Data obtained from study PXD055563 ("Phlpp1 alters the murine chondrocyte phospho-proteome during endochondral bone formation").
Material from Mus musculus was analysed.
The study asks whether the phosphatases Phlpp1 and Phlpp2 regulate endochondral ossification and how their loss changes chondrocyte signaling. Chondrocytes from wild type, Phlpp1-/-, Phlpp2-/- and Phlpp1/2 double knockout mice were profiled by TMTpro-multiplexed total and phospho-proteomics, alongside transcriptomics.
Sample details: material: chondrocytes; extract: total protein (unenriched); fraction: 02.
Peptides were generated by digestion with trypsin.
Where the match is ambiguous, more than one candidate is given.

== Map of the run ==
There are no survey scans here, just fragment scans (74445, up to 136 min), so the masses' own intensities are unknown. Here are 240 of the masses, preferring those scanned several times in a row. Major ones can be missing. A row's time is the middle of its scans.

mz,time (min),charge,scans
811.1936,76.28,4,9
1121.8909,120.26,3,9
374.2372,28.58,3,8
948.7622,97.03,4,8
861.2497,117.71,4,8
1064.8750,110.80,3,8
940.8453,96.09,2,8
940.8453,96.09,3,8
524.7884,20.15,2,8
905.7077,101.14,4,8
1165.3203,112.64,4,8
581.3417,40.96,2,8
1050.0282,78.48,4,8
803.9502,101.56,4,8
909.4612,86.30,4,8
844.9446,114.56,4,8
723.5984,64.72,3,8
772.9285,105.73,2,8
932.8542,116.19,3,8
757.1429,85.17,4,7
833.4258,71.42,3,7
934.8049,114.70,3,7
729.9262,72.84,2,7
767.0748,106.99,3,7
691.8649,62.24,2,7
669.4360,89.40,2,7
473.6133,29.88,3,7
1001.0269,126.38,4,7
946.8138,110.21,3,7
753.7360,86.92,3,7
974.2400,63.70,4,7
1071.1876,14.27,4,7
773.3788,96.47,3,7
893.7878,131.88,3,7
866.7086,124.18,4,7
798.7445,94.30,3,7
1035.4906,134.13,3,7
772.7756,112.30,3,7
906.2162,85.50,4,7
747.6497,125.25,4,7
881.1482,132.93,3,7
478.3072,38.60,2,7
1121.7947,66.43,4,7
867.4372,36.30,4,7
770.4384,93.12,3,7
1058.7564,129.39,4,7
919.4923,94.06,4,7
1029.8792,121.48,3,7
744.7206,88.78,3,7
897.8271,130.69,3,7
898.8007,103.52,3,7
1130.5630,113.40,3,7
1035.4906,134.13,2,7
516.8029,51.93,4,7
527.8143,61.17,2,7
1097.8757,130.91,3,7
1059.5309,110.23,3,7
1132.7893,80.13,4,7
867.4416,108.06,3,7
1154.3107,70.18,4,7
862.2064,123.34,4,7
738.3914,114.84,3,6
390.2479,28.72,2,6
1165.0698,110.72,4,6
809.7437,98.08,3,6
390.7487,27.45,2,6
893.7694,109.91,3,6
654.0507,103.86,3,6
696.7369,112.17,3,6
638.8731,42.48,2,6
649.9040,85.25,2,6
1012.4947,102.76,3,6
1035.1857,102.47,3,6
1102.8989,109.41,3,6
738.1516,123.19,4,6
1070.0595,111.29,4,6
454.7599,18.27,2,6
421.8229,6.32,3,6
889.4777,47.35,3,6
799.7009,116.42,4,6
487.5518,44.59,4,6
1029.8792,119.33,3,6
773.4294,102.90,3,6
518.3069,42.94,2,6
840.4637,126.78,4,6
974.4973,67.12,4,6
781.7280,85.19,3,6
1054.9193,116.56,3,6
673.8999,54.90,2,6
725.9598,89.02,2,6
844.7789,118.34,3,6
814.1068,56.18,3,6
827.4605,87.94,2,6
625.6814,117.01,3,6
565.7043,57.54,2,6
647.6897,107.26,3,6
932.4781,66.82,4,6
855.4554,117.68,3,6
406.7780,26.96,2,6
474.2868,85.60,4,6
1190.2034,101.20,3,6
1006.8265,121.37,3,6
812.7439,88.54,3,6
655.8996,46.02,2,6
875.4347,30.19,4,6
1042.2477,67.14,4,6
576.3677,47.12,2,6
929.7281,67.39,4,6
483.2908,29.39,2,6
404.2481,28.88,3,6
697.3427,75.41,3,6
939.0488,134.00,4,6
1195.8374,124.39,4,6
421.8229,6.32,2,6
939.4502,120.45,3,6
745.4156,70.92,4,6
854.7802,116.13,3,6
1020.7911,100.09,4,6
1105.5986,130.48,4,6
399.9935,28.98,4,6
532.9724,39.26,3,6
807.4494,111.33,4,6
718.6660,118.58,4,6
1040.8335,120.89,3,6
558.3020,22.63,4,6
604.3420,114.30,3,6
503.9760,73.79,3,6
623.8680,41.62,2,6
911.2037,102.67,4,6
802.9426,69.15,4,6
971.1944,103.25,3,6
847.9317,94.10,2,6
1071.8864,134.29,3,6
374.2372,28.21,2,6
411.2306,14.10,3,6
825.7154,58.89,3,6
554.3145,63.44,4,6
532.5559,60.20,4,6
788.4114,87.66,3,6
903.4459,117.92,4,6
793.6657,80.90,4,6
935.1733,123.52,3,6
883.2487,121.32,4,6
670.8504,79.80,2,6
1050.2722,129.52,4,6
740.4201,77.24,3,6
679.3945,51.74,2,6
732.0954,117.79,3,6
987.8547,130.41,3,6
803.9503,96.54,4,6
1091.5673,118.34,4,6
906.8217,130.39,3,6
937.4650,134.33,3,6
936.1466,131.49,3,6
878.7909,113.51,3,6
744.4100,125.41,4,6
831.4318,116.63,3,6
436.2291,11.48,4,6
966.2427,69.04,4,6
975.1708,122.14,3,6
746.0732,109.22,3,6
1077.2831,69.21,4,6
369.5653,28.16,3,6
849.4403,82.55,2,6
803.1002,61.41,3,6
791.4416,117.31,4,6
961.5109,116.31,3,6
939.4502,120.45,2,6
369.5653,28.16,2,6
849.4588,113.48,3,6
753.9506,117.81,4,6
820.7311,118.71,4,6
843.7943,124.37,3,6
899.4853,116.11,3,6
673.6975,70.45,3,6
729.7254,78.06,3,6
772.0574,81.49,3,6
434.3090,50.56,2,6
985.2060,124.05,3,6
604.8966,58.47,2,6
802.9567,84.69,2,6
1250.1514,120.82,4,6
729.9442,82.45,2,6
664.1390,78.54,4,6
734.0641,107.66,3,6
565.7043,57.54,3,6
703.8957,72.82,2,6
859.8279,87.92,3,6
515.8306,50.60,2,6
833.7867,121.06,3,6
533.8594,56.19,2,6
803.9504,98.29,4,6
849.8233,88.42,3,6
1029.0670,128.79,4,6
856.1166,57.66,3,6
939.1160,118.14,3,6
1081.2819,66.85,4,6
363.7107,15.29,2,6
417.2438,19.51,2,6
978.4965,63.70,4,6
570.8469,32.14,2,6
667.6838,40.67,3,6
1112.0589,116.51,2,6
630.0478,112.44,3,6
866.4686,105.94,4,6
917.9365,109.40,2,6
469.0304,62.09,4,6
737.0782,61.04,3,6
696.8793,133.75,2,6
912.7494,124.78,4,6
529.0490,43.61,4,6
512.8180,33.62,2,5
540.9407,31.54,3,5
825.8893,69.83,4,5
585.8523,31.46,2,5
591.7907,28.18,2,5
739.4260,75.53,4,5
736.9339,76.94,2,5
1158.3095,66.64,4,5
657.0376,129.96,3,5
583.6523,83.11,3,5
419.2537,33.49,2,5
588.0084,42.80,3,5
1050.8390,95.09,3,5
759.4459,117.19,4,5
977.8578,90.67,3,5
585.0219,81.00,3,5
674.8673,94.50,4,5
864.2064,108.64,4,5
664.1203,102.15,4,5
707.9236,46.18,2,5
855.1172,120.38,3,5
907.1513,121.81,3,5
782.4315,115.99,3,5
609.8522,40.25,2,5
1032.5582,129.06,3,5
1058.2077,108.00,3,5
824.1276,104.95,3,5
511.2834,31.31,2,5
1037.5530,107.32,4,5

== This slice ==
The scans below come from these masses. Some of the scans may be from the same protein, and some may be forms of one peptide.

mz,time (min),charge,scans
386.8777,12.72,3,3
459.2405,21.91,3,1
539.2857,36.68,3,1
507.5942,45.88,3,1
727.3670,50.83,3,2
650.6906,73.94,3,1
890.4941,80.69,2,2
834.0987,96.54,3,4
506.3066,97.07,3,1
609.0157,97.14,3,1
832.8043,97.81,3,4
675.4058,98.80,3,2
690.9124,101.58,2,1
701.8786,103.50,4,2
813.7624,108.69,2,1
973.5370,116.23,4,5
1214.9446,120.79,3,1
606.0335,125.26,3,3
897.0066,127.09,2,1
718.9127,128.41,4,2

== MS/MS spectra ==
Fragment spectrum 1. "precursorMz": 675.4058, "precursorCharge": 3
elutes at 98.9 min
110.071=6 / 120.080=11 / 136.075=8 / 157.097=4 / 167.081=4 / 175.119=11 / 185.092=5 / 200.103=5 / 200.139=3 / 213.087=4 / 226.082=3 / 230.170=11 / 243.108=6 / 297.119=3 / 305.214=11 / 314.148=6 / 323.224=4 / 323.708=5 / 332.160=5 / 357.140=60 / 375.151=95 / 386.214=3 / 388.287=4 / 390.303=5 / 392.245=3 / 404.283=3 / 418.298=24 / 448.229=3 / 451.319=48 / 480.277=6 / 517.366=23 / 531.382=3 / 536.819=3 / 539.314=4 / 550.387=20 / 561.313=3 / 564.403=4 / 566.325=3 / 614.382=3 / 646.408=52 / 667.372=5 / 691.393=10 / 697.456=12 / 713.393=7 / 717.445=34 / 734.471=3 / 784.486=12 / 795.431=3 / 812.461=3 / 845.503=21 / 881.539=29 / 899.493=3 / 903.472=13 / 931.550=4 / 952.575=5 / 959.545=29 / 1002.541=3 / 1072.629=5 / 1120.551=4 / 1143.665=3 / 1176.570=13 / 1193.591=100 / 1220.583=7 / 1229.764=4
What it could be:
#1 (tmtpro)-LVEAQNIAPSFVK(tmtpro) (confidence 0.99)
Source protein: ATP-dependent zinc metalloprotease YME1L1 (Yme1l1, O88967)
Peak labels:
646.408  b3
451.319  y1
717.445  b4
959.545  b6
881.539  y5
418.298  b1
517.366  b2
845.503  b5
550.387  y2
784.486  y4
697.456  y3
120.080  immonium F
305.214  tag ion
314.148  internal-PSF-H2O
243.108  internal-QN
1072.629  b7
390.303  a1
200.103  internal-AQ
952.575  y6
332.160  internal-PSF
185.092  internal-PS
167.081  internal-PS-H2O
157.097  internal-PS-CO
931.550  a6
1143.665  b8
Likely also present: (tmtpro)-GFGFVSFER (2+), giving y1 175.119, b3 566.325, b4 713.393, b5 812.461, b6 899.493

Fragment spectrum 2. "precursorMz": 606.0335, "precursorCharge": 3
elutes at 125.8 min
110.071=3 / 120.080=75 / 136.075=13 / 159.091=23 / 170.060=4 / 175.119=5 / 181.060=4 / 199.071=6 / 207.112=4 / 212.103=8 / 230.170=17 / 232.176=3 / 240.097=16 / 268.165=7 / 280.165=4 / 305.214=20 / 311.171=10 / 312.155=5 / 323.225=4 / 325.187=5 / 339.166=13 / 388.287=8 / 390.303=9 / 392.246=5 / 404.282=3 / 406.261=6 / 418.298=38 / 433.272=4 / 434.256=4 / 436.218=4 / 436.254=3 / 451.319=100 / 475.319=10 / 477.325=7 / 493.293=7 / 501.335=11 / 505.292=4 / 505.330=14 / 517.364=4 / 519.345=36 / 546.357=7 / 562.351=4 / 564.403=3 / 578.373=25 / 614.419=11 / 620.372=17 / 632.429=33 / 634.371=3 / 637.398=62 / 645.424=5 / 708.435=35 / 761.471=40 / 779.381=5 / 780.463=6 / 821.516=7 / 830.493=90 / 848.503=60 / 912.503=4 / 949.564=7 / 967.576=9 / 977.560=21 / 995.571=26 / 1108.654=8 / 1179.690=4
What it could be:
#1 (tmtpro)-ITLESFLAWK(tmtpro) (confidence 0.99)
Source protein: Zinc finger CCCH domain-containing protein 15 (Zc3h15, Q3TIV5)
Peak labels:
451.319  y1
830.493  b5-H2O
120.080  immonium F
637.398  y2
848.503  b5
761.471  b4
418.298  b1
519.345  b2
708.435  y3
632.429  b3
995.571  b6
159.091  immonium W
977.560  b6-H2O
305.214  tag ion
620.372  y2-NH3
614.419  b3-H2O
501.335  b2-H2O
390.303  a1
967.576  a6
1108.654  b7
821.516  y4
1179.690  b8

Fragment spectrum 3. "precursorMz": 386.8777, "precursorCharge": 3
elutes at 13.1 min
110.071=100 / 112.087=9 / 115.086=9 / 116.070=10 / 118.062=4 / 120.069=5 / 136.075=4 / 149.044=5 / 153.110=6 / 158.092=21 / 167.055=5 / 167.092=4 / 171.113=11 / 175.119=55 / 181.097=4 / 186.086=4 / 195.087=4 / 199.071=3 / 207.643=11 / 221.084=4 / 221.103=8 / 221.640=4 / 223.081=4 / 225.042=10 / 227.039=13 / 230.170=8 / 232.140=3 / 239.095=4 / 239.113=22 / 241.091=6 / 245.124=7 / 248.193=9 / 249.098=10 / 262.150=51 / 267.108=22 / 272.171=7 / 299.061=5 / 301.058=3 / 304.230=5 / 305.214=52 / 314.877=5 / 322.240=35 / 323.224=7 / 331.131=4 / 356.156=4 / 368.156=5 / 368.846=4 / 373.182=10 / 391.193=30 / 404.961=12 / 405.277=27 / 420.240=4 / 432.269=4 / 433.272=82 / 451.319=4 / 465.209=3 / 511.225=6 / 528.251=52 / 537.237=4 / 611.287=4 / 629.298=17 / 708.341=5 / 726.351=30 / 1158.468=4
What it could be:
#1 (tmtpro)-QPTHESR (confidence 0.99)
Source protein: Unconventional myosin-Id (Myo1d, Q5SYD0)
Peak labels:
110.071  immonium H
433.272  b1
175.119  y1
305.214  tag ion
528.251  y4
262.150  y2
726.351  y6
391.193  y3
405.277  a1
239.113  internal-TH
267.108  internal-HE
158.092  y1-NH3
629.298  y5
249.098  internal-HE-H2O
373.182  y3-H2O
112.087  immonium R-NH3
221.103  internal-TH-H2O
245.124  y2-NH3
511.225  y4-NH3
708.341  y6-H2O
368.156  internal-THE
611.287  y5-H2O
465.209  internal-PTHE

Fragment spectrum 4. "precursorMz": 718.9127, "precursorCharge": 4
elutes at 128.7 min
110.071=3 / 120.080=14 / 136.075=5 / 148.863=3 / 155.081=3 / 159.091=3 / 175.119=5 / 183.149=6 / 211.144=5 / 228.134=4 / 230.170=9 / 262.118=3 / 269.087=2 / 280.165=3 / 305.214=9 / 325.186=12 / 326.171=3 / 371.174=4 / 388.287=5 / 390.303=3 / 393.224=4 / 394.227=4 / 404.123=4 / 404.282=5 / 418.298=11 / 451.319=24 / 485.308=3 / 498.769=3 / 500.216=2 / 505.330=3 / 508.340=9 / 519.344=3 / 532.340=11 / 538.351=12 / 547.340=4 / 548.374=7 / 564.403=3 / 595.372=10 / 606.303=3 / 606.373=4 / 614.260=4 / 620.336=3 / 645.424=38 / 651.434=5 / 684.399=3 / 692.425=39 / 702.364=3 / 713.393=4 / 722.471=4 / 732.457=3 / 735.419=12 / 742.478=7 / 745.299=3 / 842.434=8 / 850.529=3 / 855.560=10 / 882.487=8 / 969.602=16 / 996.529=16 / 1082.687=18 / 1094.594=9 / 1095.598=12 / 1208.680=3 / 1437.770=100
What it could be:
#1 (tmtpro)-LNLPINIIGLAPLC(cam)ENMPSGK(tmtpro) (confidence 0.99)
Source protein: Cytosol aminopeptidase (Lap3, Q9CPY7)
Peak labels:
692.425  y4
645.424  b3
451.319  y1
1082.687  b7
969.602  b6
325.186  internal-NLP
418.298  b1
532.340  b2
855.560  b5
595.372  y3
305.214  tag ion
508.340  y2
742.478  b4
614.260  internal-PLC(cam)EN
404.123  internal-C(cam)EN
371.174  internal-PLC(cam)
745.299  internal-PLC(cam)ENM
390.303  a1
500.216  internal-PLC(cam)E

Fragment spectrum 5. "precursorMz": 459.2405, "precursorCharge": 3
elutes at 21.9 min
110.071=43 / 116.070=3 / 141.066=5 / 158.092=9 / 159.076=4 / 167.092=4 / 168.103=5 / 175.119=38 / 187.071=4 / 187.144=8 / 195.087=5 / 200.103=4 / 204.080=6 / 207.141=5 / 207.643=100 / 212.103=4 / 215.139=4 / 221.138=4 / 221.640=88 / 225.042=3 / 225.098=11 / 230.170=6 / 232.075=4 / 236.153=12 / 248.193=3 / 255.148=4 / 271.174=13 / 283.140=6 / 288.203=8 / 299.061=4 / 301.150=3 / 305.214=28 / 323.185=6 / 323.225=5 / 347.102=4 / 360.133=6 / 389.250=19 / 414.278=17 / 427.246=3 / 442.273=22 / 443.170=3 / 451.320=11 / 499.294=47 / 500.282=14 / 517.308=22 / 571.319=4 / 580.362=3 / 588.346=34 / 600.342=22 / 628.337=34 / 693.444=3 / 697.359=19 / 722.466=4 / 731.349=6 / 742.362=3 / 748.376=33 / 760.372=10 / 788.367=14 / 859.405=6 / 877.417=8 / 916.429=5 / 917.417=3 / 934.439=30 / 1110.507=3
What it could be:
#1 (tmtpro)-HGEC(cam)AQTIR (confidence 0.99)
Source protein: Phospholipase A-2-activating protein (Plaa, P27612)
Peak labels:
221.640  b1++
499.294  b2
110.071  immonium H
175.119  y1
628.337  b3
588.346  y5
748.376  y6
934.439  y8
305.214  tag ion
442.273  b1
517.308  y4
600.342  a3
389.250  y3
414.278  a1
500.282  y4-NH3
788.367  b4
271.174  y2-NH3
760.372  a4
158.092  y1-NH3
877.417  y7
187.144  internal-TI-CO
288.203  y2
360.133  internal-C(cam)AQ
731.349  y6-NH3
859.405  b5
283.140  internal-AQT-H2O
204.080  internal-C(cam)A-CO
916.429  y8-H2O
232.075  internal-C(cam)A
215.139  internal-TI
347.102  internal-GEC(cam)
187.071  internal-GE
571.319  y5-NH3
159.076  internal-GE-CO
200.103  internal-AQ
301.150  internal-AQT
917.417  y8-NH3

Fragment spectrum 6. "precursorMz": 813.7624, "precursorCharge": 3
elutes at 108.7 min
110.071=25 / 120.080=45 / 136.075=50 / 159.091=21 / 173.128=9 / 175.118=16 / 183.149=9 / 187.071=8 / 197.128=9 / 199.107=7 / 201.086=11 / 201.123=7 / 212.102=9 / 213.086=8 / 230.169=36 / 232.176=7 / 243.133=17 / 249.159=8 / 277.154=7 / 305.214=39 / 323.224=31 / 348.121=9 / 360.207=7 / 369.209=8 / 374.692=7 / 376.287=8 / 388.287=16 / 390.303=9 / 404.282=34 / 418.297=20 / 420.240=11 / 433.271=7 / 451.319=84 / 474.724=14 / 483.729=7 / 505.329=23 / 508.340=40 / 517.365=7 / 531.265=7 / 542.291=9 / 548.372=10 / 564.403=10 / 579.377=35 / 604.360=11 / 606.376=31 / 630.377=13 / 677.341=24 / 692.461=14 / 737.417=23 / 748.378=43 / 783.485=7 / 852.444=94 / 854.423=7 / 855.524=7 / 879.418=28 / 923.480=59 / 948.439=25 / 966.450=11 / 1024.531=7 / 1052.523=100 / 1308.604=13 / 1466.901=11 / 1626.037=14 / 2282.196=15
What it could be:
#1 (tmtpro)-GEADAMSLDGGYLYIAGK(tmtpro) (confidence 0.98)
Source protein: Serotransferrin (TF, Q29443, Bos taurus), a common contaminant
Peak labels:
451.319  y1
136.075  immonium Y
748.378  b5
508.340  y2
305.214  tag ion
579.377  y3
879.418  b6
948.439  b7-H2O
677.341  b4
737.417  y11++
692.461  y4
1308.604  b11
966.450  b7
855.524  y5

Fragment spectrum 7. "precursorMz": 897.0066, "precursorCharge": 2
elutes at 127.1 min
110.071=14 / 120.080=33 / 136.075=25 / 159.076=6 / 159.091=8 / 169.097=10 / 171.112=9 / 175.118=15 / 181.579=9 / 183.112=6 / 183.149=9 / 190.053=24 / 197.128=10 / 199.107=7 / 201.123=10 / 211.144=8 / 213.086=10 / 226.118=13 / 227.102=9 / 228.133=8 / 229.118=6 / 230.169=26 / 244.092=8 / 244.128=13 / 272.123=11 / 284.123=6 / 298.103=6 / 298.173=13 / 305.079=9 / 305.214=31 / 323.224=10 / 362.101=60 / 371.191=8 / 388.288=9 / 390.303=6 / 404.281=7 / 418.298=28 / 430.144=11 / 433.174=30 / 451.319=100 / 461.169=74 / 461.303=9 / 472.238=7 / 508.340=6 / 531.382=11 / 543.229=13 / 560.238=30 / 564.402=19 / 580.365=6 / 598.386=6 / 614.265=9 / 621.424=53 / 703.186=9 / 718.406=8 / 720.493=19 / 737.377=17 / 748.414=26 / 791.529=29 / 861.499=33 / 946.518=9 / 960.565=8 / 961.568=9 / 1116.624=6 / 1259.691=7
What it could be:
#1 (ac)-M(ox)DGVVTDLIAVGLK(tmtpro) (confidence 0.99)
Source protein: Polypyrimidine tract-binding protein 3 (Ptbp3, G3UXA6)
Peak labels:
451.319  y1
461.169  b4
362.101  b3
621.424  y3
305.214  tag ion
560.238  b5
433.174  a4
791.529  y5
190.053  b1
564.402  y2
720.493  y4
272.123  internal-DGV
305.079  b2
228.133  internal-AVG
371.191  internal-DGVV
298.103  b3-CH4SO

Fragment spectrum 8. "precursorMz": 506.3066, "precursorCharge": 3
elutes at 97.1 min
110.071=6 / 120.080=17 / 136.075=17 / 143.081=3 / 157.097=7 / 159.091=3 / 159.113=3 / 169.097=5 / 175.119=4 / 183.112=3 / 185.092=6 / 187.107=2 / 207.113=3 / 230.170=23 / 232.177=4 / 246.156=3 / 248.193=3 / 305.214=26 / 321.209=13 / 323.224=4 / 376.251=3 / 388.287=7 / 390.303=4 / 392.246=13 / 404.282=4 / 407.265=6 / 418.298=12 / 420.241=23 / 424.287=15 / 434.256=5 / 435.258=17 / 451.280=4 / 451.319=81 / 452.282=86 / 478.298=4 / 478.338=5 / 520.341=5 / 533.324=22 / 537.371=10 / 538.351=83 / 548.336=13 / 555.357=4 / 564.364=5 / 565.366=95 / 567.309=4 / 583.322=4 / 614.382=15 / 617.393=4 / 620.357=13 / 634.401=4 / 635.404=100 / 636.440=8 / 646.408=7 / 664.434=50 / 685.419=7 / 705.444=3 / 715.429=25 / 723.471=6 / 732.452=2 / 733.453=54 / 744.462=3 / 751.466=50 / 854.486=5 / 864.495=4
What it could be:
#1 (tmtpro)-FLVSMPSK(tmtpro) (confidence 0.99)
Source protein: Probable RNA-binding protein EIF1AD (Eif1ad, Q3THJ3)
Peak labels:
635.404  y3
565.366  b2
452.282  b1
538.351  y2
451.319  y1
733.453  b4-H2O
664.434  b3
751.466  b4
305.214  tag ion
120.080  immonium F
424.287  a1
537.371  a2
636.440  a3
157.097  internal-PS-CO
723.471  a4
185.092  internal-PS
169.097  internal-VS-H2O
520.341  y2-H2O
617.393  y3-H2O
864.495  b5-H2O
159.113  internal-VS-CO
187.107  internal-VS

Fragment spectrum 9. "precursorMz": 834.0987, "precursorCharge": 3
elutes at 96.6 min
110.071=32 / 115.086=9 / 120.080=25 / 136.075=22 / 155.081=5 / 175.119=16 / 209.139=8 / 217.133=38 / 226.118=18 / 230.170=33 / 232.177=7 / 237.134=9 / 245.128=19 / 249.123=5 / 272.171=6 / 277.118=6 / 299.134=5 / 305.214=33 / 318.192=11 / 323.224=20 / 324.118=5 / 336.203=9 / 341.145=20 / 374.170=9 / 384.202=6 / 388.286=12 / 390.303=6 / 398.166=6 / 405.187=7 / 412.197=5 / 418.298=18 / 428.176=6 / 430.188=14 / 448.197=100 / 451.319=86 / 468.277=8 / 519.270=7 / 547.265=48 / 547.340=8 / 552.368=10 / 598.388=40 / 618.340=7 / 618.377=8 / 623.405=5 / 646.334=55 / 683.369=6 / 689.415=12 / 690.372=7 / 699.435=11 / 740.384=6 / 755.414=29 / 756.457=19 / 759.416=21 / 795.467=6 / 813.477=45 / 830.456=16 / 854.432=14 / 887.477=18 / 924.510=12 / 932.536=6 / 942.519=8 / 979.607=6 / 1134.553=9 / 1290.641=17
What it could be:
#1 YFHVVIAGPQDSPFEGGTFK(tmtpro) (confidence 0.99)
Source protein: Ubiquitin-conjugating enzyme E2 N (Ube2n, P61089)
Peak labels:
448.197  b3
451.319  y1
646.334  b5
547.265  b4
813.477  y5
598.388  y2
217.133  internal-PF-CO
305.214  tag ion
110.071  immonium H
120.080  immonium F
136.075  immonium Y
759.416  b6
341.145  internal-PQD
245.128  internal-PF
756.457  y4
887.477  b8
226.118  internal-PQ
830.456  b7
430.188  b3-H2O
924.510  y6-H2O
699.435  y3
237.134  internal-HV
374.170  internal-PFE
336.203  internal-HVV
942.519  y6
209.139  internal-HV-CO
519.270  a4
618.340  a5
384.202  internal-FHV
277.118  internal-FE
398.166  internal-GPQD
428.176  internal-PQDS
795.467  y5-H2O
155.081  internal-GP
249.123  internal-TF

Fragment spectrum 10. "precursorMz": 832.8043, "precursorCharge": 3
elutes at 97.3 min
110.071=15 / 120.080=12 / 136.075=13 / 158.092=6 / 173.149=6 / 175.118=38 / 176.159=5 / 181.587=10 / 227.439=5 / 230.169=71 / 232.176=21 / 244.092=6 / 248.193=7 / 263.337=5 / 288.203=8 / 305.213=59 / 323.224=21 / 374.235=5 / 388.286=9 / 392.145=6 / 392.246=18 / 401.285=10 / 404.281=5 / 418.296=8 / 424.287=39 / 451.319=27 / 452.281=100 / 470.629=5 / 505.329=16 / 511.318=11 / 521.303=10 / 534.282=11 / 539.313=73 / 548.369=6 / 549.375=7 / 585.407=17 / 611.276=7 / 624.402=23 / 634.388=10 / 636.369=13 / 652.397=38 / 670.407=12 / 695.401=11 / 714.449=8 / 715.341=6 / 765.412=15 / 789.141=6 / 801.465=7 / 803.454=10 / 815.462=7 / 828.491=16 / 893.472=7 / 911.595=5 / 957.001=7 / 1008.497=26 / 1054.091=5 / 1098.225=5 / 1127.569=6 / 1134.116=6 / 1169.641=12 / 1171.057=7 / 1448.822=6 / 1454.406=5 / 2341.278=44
What it could be:
#1 (tmtpro)-SLMEQDVK(tmtpro)ENEALLLR (confidence 0.99)
Source protein: Fermitin family homolog 2 (Fermt2, Q8CIB5)
Peak labels:
305.213  tag ion
175.118  y1
1008.497  b6
392.246  b1
585.407  y5
828.491  y7
505.329  b2
765.412  b4
636.369  b3
401.285  y3
288.203  y2
714.449  y6
893.472  b5
158.092  y1-NH3

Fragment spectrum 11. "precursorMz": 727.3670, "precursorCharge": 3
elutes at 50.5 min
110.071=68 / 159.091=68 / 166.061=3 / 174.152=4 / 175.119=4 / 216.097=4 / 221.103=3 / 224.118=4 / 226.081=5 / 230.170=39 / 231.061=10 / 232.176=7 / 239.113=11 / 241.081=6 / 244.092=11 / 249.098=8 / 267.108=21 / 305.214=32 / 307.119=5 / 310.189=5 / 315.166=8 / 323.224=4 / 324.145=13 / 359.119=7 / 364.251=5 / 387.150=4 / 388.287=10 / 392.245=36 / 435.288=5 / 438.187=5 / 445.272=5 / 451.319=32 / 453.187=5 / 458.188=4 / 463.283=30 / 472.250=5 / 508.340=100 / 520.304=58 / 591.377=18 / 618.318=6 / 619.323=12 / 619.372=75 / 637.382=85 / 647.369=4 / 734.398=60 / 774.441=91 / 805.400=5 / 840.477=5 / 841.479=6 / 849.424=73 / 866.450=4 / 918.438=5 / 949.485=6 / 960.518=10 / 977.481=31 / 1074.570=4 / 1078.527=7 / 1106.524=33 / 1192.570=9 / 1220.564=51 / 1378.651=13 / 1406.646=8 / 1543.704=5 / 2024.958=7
What it could be:
#1 (tmtpro)-SAGVDDQENWHEGK(tmtpro) (confidence 0.99)
Source protein: Cytosol aminopeptidase (Lap3, Q9CPY7)
Peak labels:
508.340  y2
774.441  y4
637.382  y3
619.372  b4
849.424  b6
110.071  immonium H
159.091  immonium W
734.398  b5
520.304  b3
1220.564  b9
392.245  b1
1106.524  b8
451.319  y1
305.214  tag ion
977.481  b7
463.283  b2
267.108  internal-HE
591.377  a4
1378.651  a10
324.145  internal-WH
244.092  internal-DQ
239.113  internal-HE-CO
960.518  y5
231.061  internal-DD
1192.570  a9
1406.646  b10
249.098  internal-HE-H2O
359.119  internal-DDQ
1078.527  a8
949.485  a7
435.288  a2
445.272  b2-H2O
453.187  internal-WHE
1543.704  b11
310.189  y3-H2O++
472.250  y5-NH3++
364.251  a1
438.187  internal-NWH
387.150  internal-GVDD
216.097  internal-DQ-CO
458.188  internal-VDDQ
1074.570  y6

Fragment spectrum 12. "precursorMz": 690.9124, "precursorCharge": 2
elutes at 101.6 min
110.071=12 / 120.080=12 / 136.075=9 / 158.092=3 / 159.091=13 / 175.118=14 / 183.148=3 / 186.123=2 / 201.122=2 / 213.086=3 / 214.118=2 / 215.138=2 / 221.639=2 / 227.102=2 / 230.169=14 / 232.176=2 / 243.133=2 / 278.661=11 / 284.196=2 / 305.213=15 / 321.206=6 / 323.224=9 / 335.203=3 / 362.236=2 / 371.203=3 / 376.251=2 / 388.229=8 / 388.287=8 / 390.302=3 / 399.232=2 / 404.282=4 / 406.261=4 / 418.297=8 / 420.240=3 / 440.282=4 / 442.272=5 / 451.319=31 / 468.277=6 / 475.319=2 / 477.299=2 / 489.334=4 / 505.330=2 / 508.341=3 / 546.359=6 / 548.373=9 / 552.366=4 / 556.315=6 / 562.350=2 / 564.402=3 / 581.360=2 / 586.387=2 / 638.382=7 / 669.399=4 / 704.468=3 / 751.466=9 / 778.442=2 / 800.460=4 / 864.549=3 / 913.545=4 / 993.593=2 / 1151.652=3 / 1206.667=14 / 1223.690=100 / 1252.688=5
What it could be:
#1 (tmtpro)-YLGLLENVR (confidence 0.99)
Source protein: Unconventional myosin-Id (Myo1d, Q5SYD0) (or a close relative)
Peak labels:
305.213  tag ion
175.118  y1
751.466  b4
136.075  immonium Y
388.229  y3
638.382  b3
468.277  b1
800.460  y7
913.545  y8
440.282  a1
371.203  y3-NH3
864.549  b5
158.092  y1-NH3
581.360  b2
993.593  b6

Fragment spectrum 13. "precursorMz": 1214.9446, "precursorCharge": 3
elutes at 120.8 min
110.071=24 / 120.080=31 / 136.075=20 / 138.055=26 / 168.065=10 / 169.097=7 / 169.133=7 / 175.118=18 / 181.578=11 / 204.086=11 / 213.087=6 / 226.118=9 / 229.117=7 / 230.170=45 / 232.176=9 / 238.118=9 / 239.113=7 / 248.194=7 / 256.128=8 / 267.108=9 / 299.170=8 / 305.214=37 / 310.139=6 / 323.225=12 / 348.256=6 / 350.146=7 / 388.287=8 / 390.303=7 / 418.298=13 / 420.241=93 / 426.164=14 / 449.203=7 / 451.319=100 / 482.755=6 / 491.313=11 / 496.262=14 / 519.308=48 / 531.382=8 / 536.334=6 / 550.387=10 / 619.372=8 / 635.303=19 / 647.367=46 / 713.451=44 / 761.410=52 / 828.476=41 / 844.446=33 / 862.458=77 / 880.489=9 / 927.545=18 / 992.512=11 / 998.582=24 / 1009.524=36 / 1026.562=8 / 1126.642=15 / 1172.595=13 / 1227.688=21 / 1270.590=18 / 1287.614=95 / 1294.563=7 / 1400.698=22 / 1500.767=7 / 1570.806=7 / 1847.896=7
What it could be:
#1 (tmtpro)-DVQNTFYDIVAEFGPM(ox)EHTQAVDYVK(tmtpro) at M+2 (confidence 0.65)
#2 (tmtpro)-DVQNTFYDIVAEFGP(ox)MEHTQAVDYVK(tmtpro) at M+2 (confidence 0.20)
#3 (tmtpro)-DVQNTFYDIVAEFGPMEH(ox)TQAVDYVK(tmtpro) at M+2 (confidence 0.15)
Source protein: NADPH--cytochrome P450 reductase (Por, P37040)
Peak labels for the first candidate:
451.319  y1
1287.614  b8
420.241  b1
862.458  b5
761.410  b4
519.308  b2
647.367  b3
713.451  y3
828.476  y4
305.214  tag ion
1009.524  b6
844.446  b5-H2O
120.080  immonium F
110.071  immonium H
998.582  y6
1400.698  b9
1227.688  y8
136.075  immonium Y
1270.590  b8-NH3
927.545  y5
1126.642  y7
426.164  internal-FYD
1172.595  b7
491.313  a2
550.387  y2
267.108  internal-EH
619.372  a3
299.170  internal-QAV
239.113  internal-HT
229.117  internal-DI
449.203  internal-AVDY
1570.806  b11

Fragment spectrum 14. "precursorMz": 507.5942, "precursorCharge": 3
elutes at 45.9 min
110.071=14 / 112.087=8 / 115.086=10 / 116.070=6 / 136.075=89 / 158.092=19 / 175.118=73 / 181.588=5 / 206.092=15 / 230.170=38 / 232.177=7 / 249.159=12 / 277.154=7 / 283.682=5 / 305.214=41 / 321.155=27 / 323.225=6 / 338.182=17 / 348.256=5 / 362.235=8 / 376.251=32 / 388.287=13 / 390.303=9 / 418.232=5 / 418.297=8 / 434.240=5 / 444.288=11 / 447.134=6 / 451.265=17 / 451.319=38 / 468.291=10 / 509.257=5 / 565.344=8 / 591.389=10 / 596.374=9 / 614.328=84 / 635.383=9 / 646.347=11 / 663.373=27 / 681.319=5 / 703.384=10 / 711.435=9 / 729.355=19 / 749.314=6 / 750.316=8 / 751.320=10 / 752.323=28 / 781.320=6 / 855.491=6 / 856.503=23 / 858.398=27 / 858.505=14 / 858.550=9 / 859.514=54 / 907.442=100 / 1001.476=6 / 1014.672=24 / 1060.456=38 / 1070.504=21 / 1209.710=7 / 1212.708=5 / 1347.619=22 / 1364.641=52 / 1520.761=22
What it could be:
#1 (tmtpro)-RSDEDYLYR (confidence 0.99)
Source protein: NADPH--cytochrome P450 reductase (Por, P37040)
Peak labels:
907.442  b5
136.075  immonium Y
614.328  y4
175.118  y1
305.214  tag ion
1060.456  y8
858.398  y6
321.155  y2-NH3
663.373  b3
1520.761  prec
1070.504  b6
158.092  y1-NH3
729.355  y5
338.182  y2
451.265  y3
249.159  internal-YL-CO
646.347  b3-NH3
635.383  a3
112.087  immonium R-NH3
277.154  internal-YL
447.134  internal-SDED
434.240  y3-NH3

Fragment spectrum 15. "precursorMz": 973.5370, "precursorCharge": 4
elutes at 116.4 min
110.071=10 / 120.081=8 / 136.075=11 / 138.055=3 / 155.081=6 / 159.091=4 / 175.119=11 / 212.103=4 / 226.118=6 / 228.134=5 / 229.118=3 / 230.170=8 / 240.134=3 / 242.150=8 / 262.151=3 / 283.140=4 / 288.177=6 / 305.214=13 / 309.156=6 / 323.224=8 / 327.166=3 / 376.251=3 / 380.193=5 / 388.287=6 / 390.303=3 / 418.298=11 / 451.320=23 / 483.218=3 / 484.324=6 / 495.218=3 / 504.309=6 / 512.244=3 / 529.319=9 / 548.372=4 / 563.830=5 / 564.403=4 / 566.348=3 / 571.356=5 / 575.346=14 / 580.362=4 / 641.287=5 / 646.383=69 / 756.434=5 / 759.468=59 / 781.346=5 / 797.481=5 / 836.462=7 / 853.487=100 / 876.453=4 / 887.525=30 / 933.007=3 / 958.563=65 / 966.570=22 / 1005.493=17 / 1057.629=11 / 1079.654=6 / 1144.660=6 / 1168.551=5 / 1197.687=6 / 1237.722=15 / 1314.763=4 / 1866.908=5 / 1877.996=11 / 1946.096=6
What it could be:
#1 (tmtpro)-AQAALQAVSAVQSGNLSLPGATANEGTLLPGQSPVLR (confidence 0.99)
Source protein: Polypyrimidine tract-binding protein 3 (Ptbp3, G3UXA6)
Peak labels:
853.487  y8
646.383  b4
958.563  b7
759.468  b5
887.525  b6
966.570  y9
1237.722  y12
575.346  b3
305.214  tag ion
175.119  y1
1877.996  y19
1057.629  b8
242.150  internal-LQ
836.462  y8-NH3
504.309  b2
484.324  y4
1079.654  y10
1197.687  b10-H2O
155.081  internal-PG
1144.660  b9
226.118  internal-PGA
571.356  y5
228.134  internal-VQ
756.434  y7
283.140  internal-PGQ
1314.763  b11
327.166  internal-PGAT
376.251  b1
512.244  internal-PGATAN

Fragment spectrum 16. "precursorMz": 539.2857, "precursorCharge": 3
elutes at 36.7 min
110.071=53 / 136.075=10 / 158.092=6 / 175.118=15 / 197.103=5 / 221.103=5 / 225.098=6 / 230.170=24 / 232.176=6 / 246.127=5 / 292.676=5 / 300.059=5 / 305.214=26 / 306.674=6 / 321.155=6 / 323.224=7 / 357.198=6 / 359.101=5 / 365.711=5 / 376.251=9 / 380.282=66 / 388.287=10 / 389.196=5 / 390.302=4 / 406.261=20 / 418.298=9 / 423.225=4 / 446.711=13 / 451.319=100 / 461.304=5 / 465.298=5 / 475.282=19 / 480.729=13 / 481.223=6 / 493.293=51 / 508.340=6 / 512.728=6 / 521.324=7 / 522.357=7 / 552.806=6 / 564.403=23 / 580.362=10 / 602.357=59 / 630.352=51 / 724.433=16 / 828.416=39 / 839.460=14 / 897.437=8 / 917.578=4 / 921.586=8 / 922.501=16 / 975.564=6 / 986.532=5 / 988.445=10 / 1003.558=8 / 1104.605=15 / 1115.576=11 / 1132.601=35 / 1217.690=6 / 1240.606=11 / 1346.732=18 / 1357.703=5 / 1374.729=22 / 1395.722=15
What it could be:
#1 (tmtpro)-TSHM(ox)DC(cam)IK(tmtpro) (confidence 0.99)
Source protein: Serotransferrin (TF, Q29443, Bos taurus), a common contaminant
Peak labels:
451.319  y1
602.357  a3
110.071  immonium H
630.352  b3
493.293  b2
828.416  b5-CH4SO
305.214  tag ion
564.403  y2
406.261  b1
475.282  b2-H2O
922.501  y5-CH4SO
724.433  y3
839.460  y4
446.711  b5++
988.445  b6-CH4SO
306.674  b3-H2O++
225.098  internal-SH
389.196  b4++
465.298  a2
197.103  internal-SH-CO

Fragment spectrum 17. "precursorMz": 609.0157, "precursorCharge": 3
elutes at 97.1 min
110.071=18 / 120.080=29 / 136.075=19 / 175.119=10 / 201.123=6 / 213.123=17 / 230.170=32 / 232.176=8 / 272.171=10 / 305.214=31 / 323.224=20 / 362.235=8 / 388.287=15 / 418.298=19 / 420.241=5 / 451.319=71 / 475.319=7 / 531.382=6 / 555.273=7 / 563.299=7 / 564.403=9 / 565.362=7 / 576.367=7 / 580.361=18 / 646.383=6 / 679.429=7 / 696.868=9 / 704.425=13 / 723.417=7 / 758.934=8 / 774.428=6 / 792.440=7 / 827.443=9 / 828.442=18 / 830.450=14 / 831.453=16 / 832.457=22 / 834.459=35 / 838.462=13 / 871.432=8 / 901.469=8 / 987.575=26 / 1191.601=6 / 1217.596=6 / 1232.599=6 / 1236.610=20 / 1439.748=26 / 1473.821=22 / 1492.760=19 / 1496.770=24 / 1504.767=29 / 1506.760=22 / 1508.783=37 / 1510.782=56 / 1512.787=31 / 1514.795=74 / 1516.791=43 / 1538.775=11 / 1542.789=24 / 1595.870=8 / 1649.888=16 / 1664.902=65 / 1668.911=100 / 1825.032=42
What it could be: no peptide assigned

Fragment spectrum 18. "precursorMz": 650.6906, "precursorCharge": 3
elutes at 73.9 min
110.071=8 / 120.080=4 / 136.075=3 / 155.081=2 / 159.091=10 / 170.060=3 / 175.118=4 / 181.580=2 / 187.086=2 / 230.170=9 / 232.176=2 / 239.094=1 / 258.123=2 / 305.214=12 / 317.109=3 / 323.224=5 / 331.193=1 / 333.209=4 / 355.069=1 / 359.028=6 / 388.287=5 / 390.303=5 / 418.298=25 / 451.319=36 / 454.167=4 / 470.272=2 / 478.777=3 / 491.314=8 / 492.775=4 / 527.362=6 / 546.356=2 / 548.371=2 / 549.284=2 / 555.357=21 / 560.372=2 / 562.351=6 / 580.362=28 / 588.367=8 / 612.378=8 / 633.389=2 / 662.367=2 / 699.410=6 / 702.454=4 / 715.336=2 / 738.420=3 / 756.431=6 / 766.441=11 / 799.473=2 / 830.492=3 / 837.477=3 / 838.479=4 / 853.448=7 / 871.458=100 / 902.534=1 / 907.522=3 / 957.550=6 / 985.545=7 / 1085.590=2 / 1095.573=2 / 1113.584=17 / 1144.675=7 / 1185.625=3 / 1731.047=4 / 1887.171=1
What it could be:
#1 (tmtpro)-LHGSGDLEAWEK(tmtpro) (confidence 0.99)
Source protein: Cytosol aminopeptidase (Lap3, Q9CPY7)
Peak labels:
871.458  b6
451.319  y1
580.362  y2
418.298  b1
555.357  b2
1113.584  b8
305.214  tag ion
766.441  y3
159.091  immonium W
612.378  b3
110.071  immonium H
853.448  b6-H2O
527.362  a2
756.431  b5
562.351  y2-H2O
699.410  b4
390.303  a1
492.775  b7++
738.420  b5-H2O
837.477  y4
317.109  internal-GSGD
1095.573  b8-H2O
1085.590  a8
258.123  internal-AW

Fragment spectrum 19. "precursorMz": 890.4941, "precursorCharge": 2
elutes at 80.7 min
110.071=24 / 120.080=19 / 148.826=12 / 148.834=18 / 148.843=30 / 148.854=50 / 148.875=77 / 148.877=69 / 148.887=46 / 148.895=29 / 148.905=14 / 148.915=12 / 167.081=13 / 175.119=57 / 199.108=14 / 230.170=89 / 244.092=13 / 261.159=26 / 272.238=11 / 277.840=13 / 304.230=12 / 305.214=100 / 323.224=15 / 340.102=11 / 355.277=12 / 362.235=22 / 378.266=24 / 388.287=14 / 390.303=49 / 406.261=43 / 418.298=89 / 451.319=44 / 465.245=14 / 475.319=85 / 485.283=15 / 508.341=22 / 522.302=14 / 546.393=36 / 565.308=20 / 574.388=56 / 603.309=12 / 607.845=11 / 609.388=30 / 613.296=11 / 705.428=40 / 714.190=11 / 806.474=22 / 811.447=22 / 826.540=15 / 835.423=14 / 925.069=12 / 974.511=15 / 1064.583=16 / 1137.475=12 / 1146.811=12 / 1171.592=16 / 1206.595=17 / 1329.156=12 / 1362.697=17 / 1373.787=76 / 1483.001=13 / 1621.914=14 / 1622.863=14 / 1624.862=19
What it could be:
#1 (tmtpro)-LGVMTYSDTGK(tmtpro) (confidence 0.99)
Source protein: ATP-dependent zinc metalloprotease YME1L1 (Yme1l1, O88967)
Peak labels:
305.214  tag ion
418.298  b1
475.319  b2
574.388  b3
390.303  a1
451.319  y1
705.428  b4
546.393  a3
609.388  y3
508.341  y2
806.474  b5
811.447  y5
1206.595  y8
1362.697  y10
1171.592  b8
974.511  y6

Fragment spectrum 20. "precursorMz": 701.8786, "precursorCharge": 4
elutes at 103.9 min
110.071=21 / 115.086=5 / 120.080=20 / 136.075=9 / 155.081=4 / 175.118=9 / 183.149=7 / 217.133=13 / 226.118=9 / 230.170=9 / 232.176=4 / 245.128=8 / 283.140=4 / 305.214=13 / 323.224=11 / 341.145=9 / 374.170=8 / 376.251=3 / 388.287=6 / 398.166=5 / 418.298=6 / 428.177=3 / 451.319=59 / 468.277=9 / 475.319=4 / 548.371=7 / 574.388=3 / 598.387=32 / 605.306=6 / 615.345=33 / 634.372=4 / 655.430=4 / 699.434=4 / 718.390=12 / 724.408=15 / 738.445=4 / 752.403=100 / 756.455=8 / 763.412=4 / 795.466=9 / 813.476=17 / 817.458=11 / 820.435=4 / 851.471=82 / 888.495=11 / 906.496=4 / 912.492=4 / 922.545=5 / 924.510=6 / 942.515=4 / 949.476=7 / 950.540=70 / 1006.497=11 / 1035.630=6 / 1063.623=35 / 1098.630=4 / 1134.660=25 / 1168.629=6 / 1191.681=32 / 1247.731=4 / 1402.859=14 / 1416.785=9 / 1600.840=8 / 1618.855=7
Against scan 9, this peptide measures about 304.21 Da heavier. Recurring here: that scan's y1, y2, y3, y4, y5 and y6. Moved by the same mass: scan 9's b3 to 752.403, b4 to 851.471, b5 to 950.540, b6 to 1063.623, b7 to 1134.660.
What it could be:
#1 (tmtpro)-YFHVVIAGPQDSPFEGGTFK(tmtpro) (confidence 0.99)
Source protein: Ubiquitin-conjugating enzyme E2 N (Ube2n, P61089)
Peak labels:
752.403  b3
851.471  b4
950.540  b5
451.319  y1
1063.623  b6
615.345  b2
598.387  y2
1191.681  b8
1134.660  b7
110.071  immonium H
120.080  immonium F
813.476  y5
724.408  a3
217.133  internal-PF-CO
305.214  tag ion
341.145  internal-PQD
468.277  b1
1416.785  b10
226.118  internal-PQ
795.466  y5-H2O
136.075  immonium Y
245.128  internal-PF
374.170  internal-PFE
1600.840  b12-H2O
756.455  y4
1618.855  b12
1035.630  a6
1168.629  y8-H2O
924.510  y6-H2O
922.545  a5
398.166  internal-GPQD
283.140  internal-GPQ
155.081  internal-GP
942.515  y6
738.445  y4-H2O
699.434  y3
428.177  internal-PQDS

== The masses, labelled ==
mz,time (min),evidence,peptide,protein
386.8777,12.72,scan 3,(tmtpro)-QPTHESR,Myo1d
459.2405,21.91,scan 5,(tmtpro)-HGEC(cam)AQTIR,Plaa
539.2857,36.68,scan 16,(tmtpro)-TSHM(ox)DC(cam)IK(tmtpro),"TF of Bos taurus, a contaminant"
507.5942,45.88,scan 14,(tmtpro)-RSDEDYLYR,Por
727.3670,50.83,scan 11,(tmtpro)-SAGVDDQENWHEGK(tmtpro),Lap3
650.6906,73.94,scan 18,(tmtpro)-LHGSGDLEAWEK(tmtpro),Lap3
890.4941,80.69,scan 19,(tmtpro)-LGVMTYSDTGK(tmtpro),Yme1l1
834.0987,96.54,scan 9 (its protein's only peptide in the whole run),YFHVVIAGPQDSPFEGGTFK(tmtpro),Ube2n (rests on one peptide)
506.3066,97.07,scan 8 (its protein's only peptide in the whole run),(tmtpro)-FLVSMPSK(tmtpro),Eif1ad (rests on one peptide)
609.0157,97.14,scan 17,unknown,-
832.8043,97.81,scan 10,(tmtpro)-SLMEQDVK(tmtpro)ENEALLLR,Fermt2
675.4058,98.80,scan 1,(tmtpro)-LVEAQNIAPSFVK(tmtpro),Yme1l1
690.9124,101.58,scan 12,(tmtpro)-YLGLLENVR,Myo1d (or a close relative)
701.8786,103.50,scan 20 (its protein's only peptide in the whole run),(tmtpro)-YFHVVIAGPQDSPFEGGTFK(tmtpro),Ube2n (rests on one peptide)
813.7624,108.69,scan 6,(tmtpro)-GEADAMSLDGGYLYIAGK(tmtpro),"TF of Bos taurus, a contaminant"
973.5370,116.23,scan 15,(tmtpro)-AQAALQAVSAVQSGNLSLPGATANEGTLLPGQSPVLR,Ptbp3
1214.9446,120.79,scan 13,(tmtpro)-DVQNTFYDIVAEFGPM(ox)EHTQAVDYVK(tmtpro) at M+2 (site uncertain),Por
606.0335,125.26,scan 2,(tmtpro)-ITLESFLAWK(tmtpro),Zc3h15
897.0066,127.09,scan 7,(ac)-M(ox)DGVVTDLIAVGLK(tmtpro),Ptbp3
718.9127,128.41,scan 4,(tmtpro)-LNLPINIIGLAPLC(cam)ENMPSGK(tmtpro),Lap3

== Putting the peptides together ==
- Scans 1 and 19: 2 peptides of ATP-dependent zinc metalloprotease YME1L1 (Yme1l1, O88967). These scans cover residues 167-179 and 640-650 of its 715 residues.
- Scans 3 and 12: 2 peptides of Unconventional myosin-Id (Myo1d, Q5SYD0). These scans cover residues 612-620 and 935-941 of its 1006 residues. 1 of the peptides could also come from a close relative.
- Scans 4, 11 and 18: 3 peptides of Cytosol aminopeptidase (Lap3, Q9CPY7). These scans cover residues 105-118, 177-188 and 322-342 of its 519 residues.
- Scans 6 and 16: 2 peptides of Serotransferrin (TF, Q29443, Bos taurus), a common contaminant. These scans cover residues 61-68 and 406-423 of its 704 residues.
- Scans 7 and 15: 2 peptides of Polypyrimidine tract-binding protein 3 (Ptbp3, G3UXA6). These scans cover residues 1-14 and 149-185 of its 554 residues.
- Scans 13 and 14: 2 peptides of NADPH--cytochrome P450 reductase (Por, P37040). These scans cover residues 568-576 and 639-664 of its 678 residues.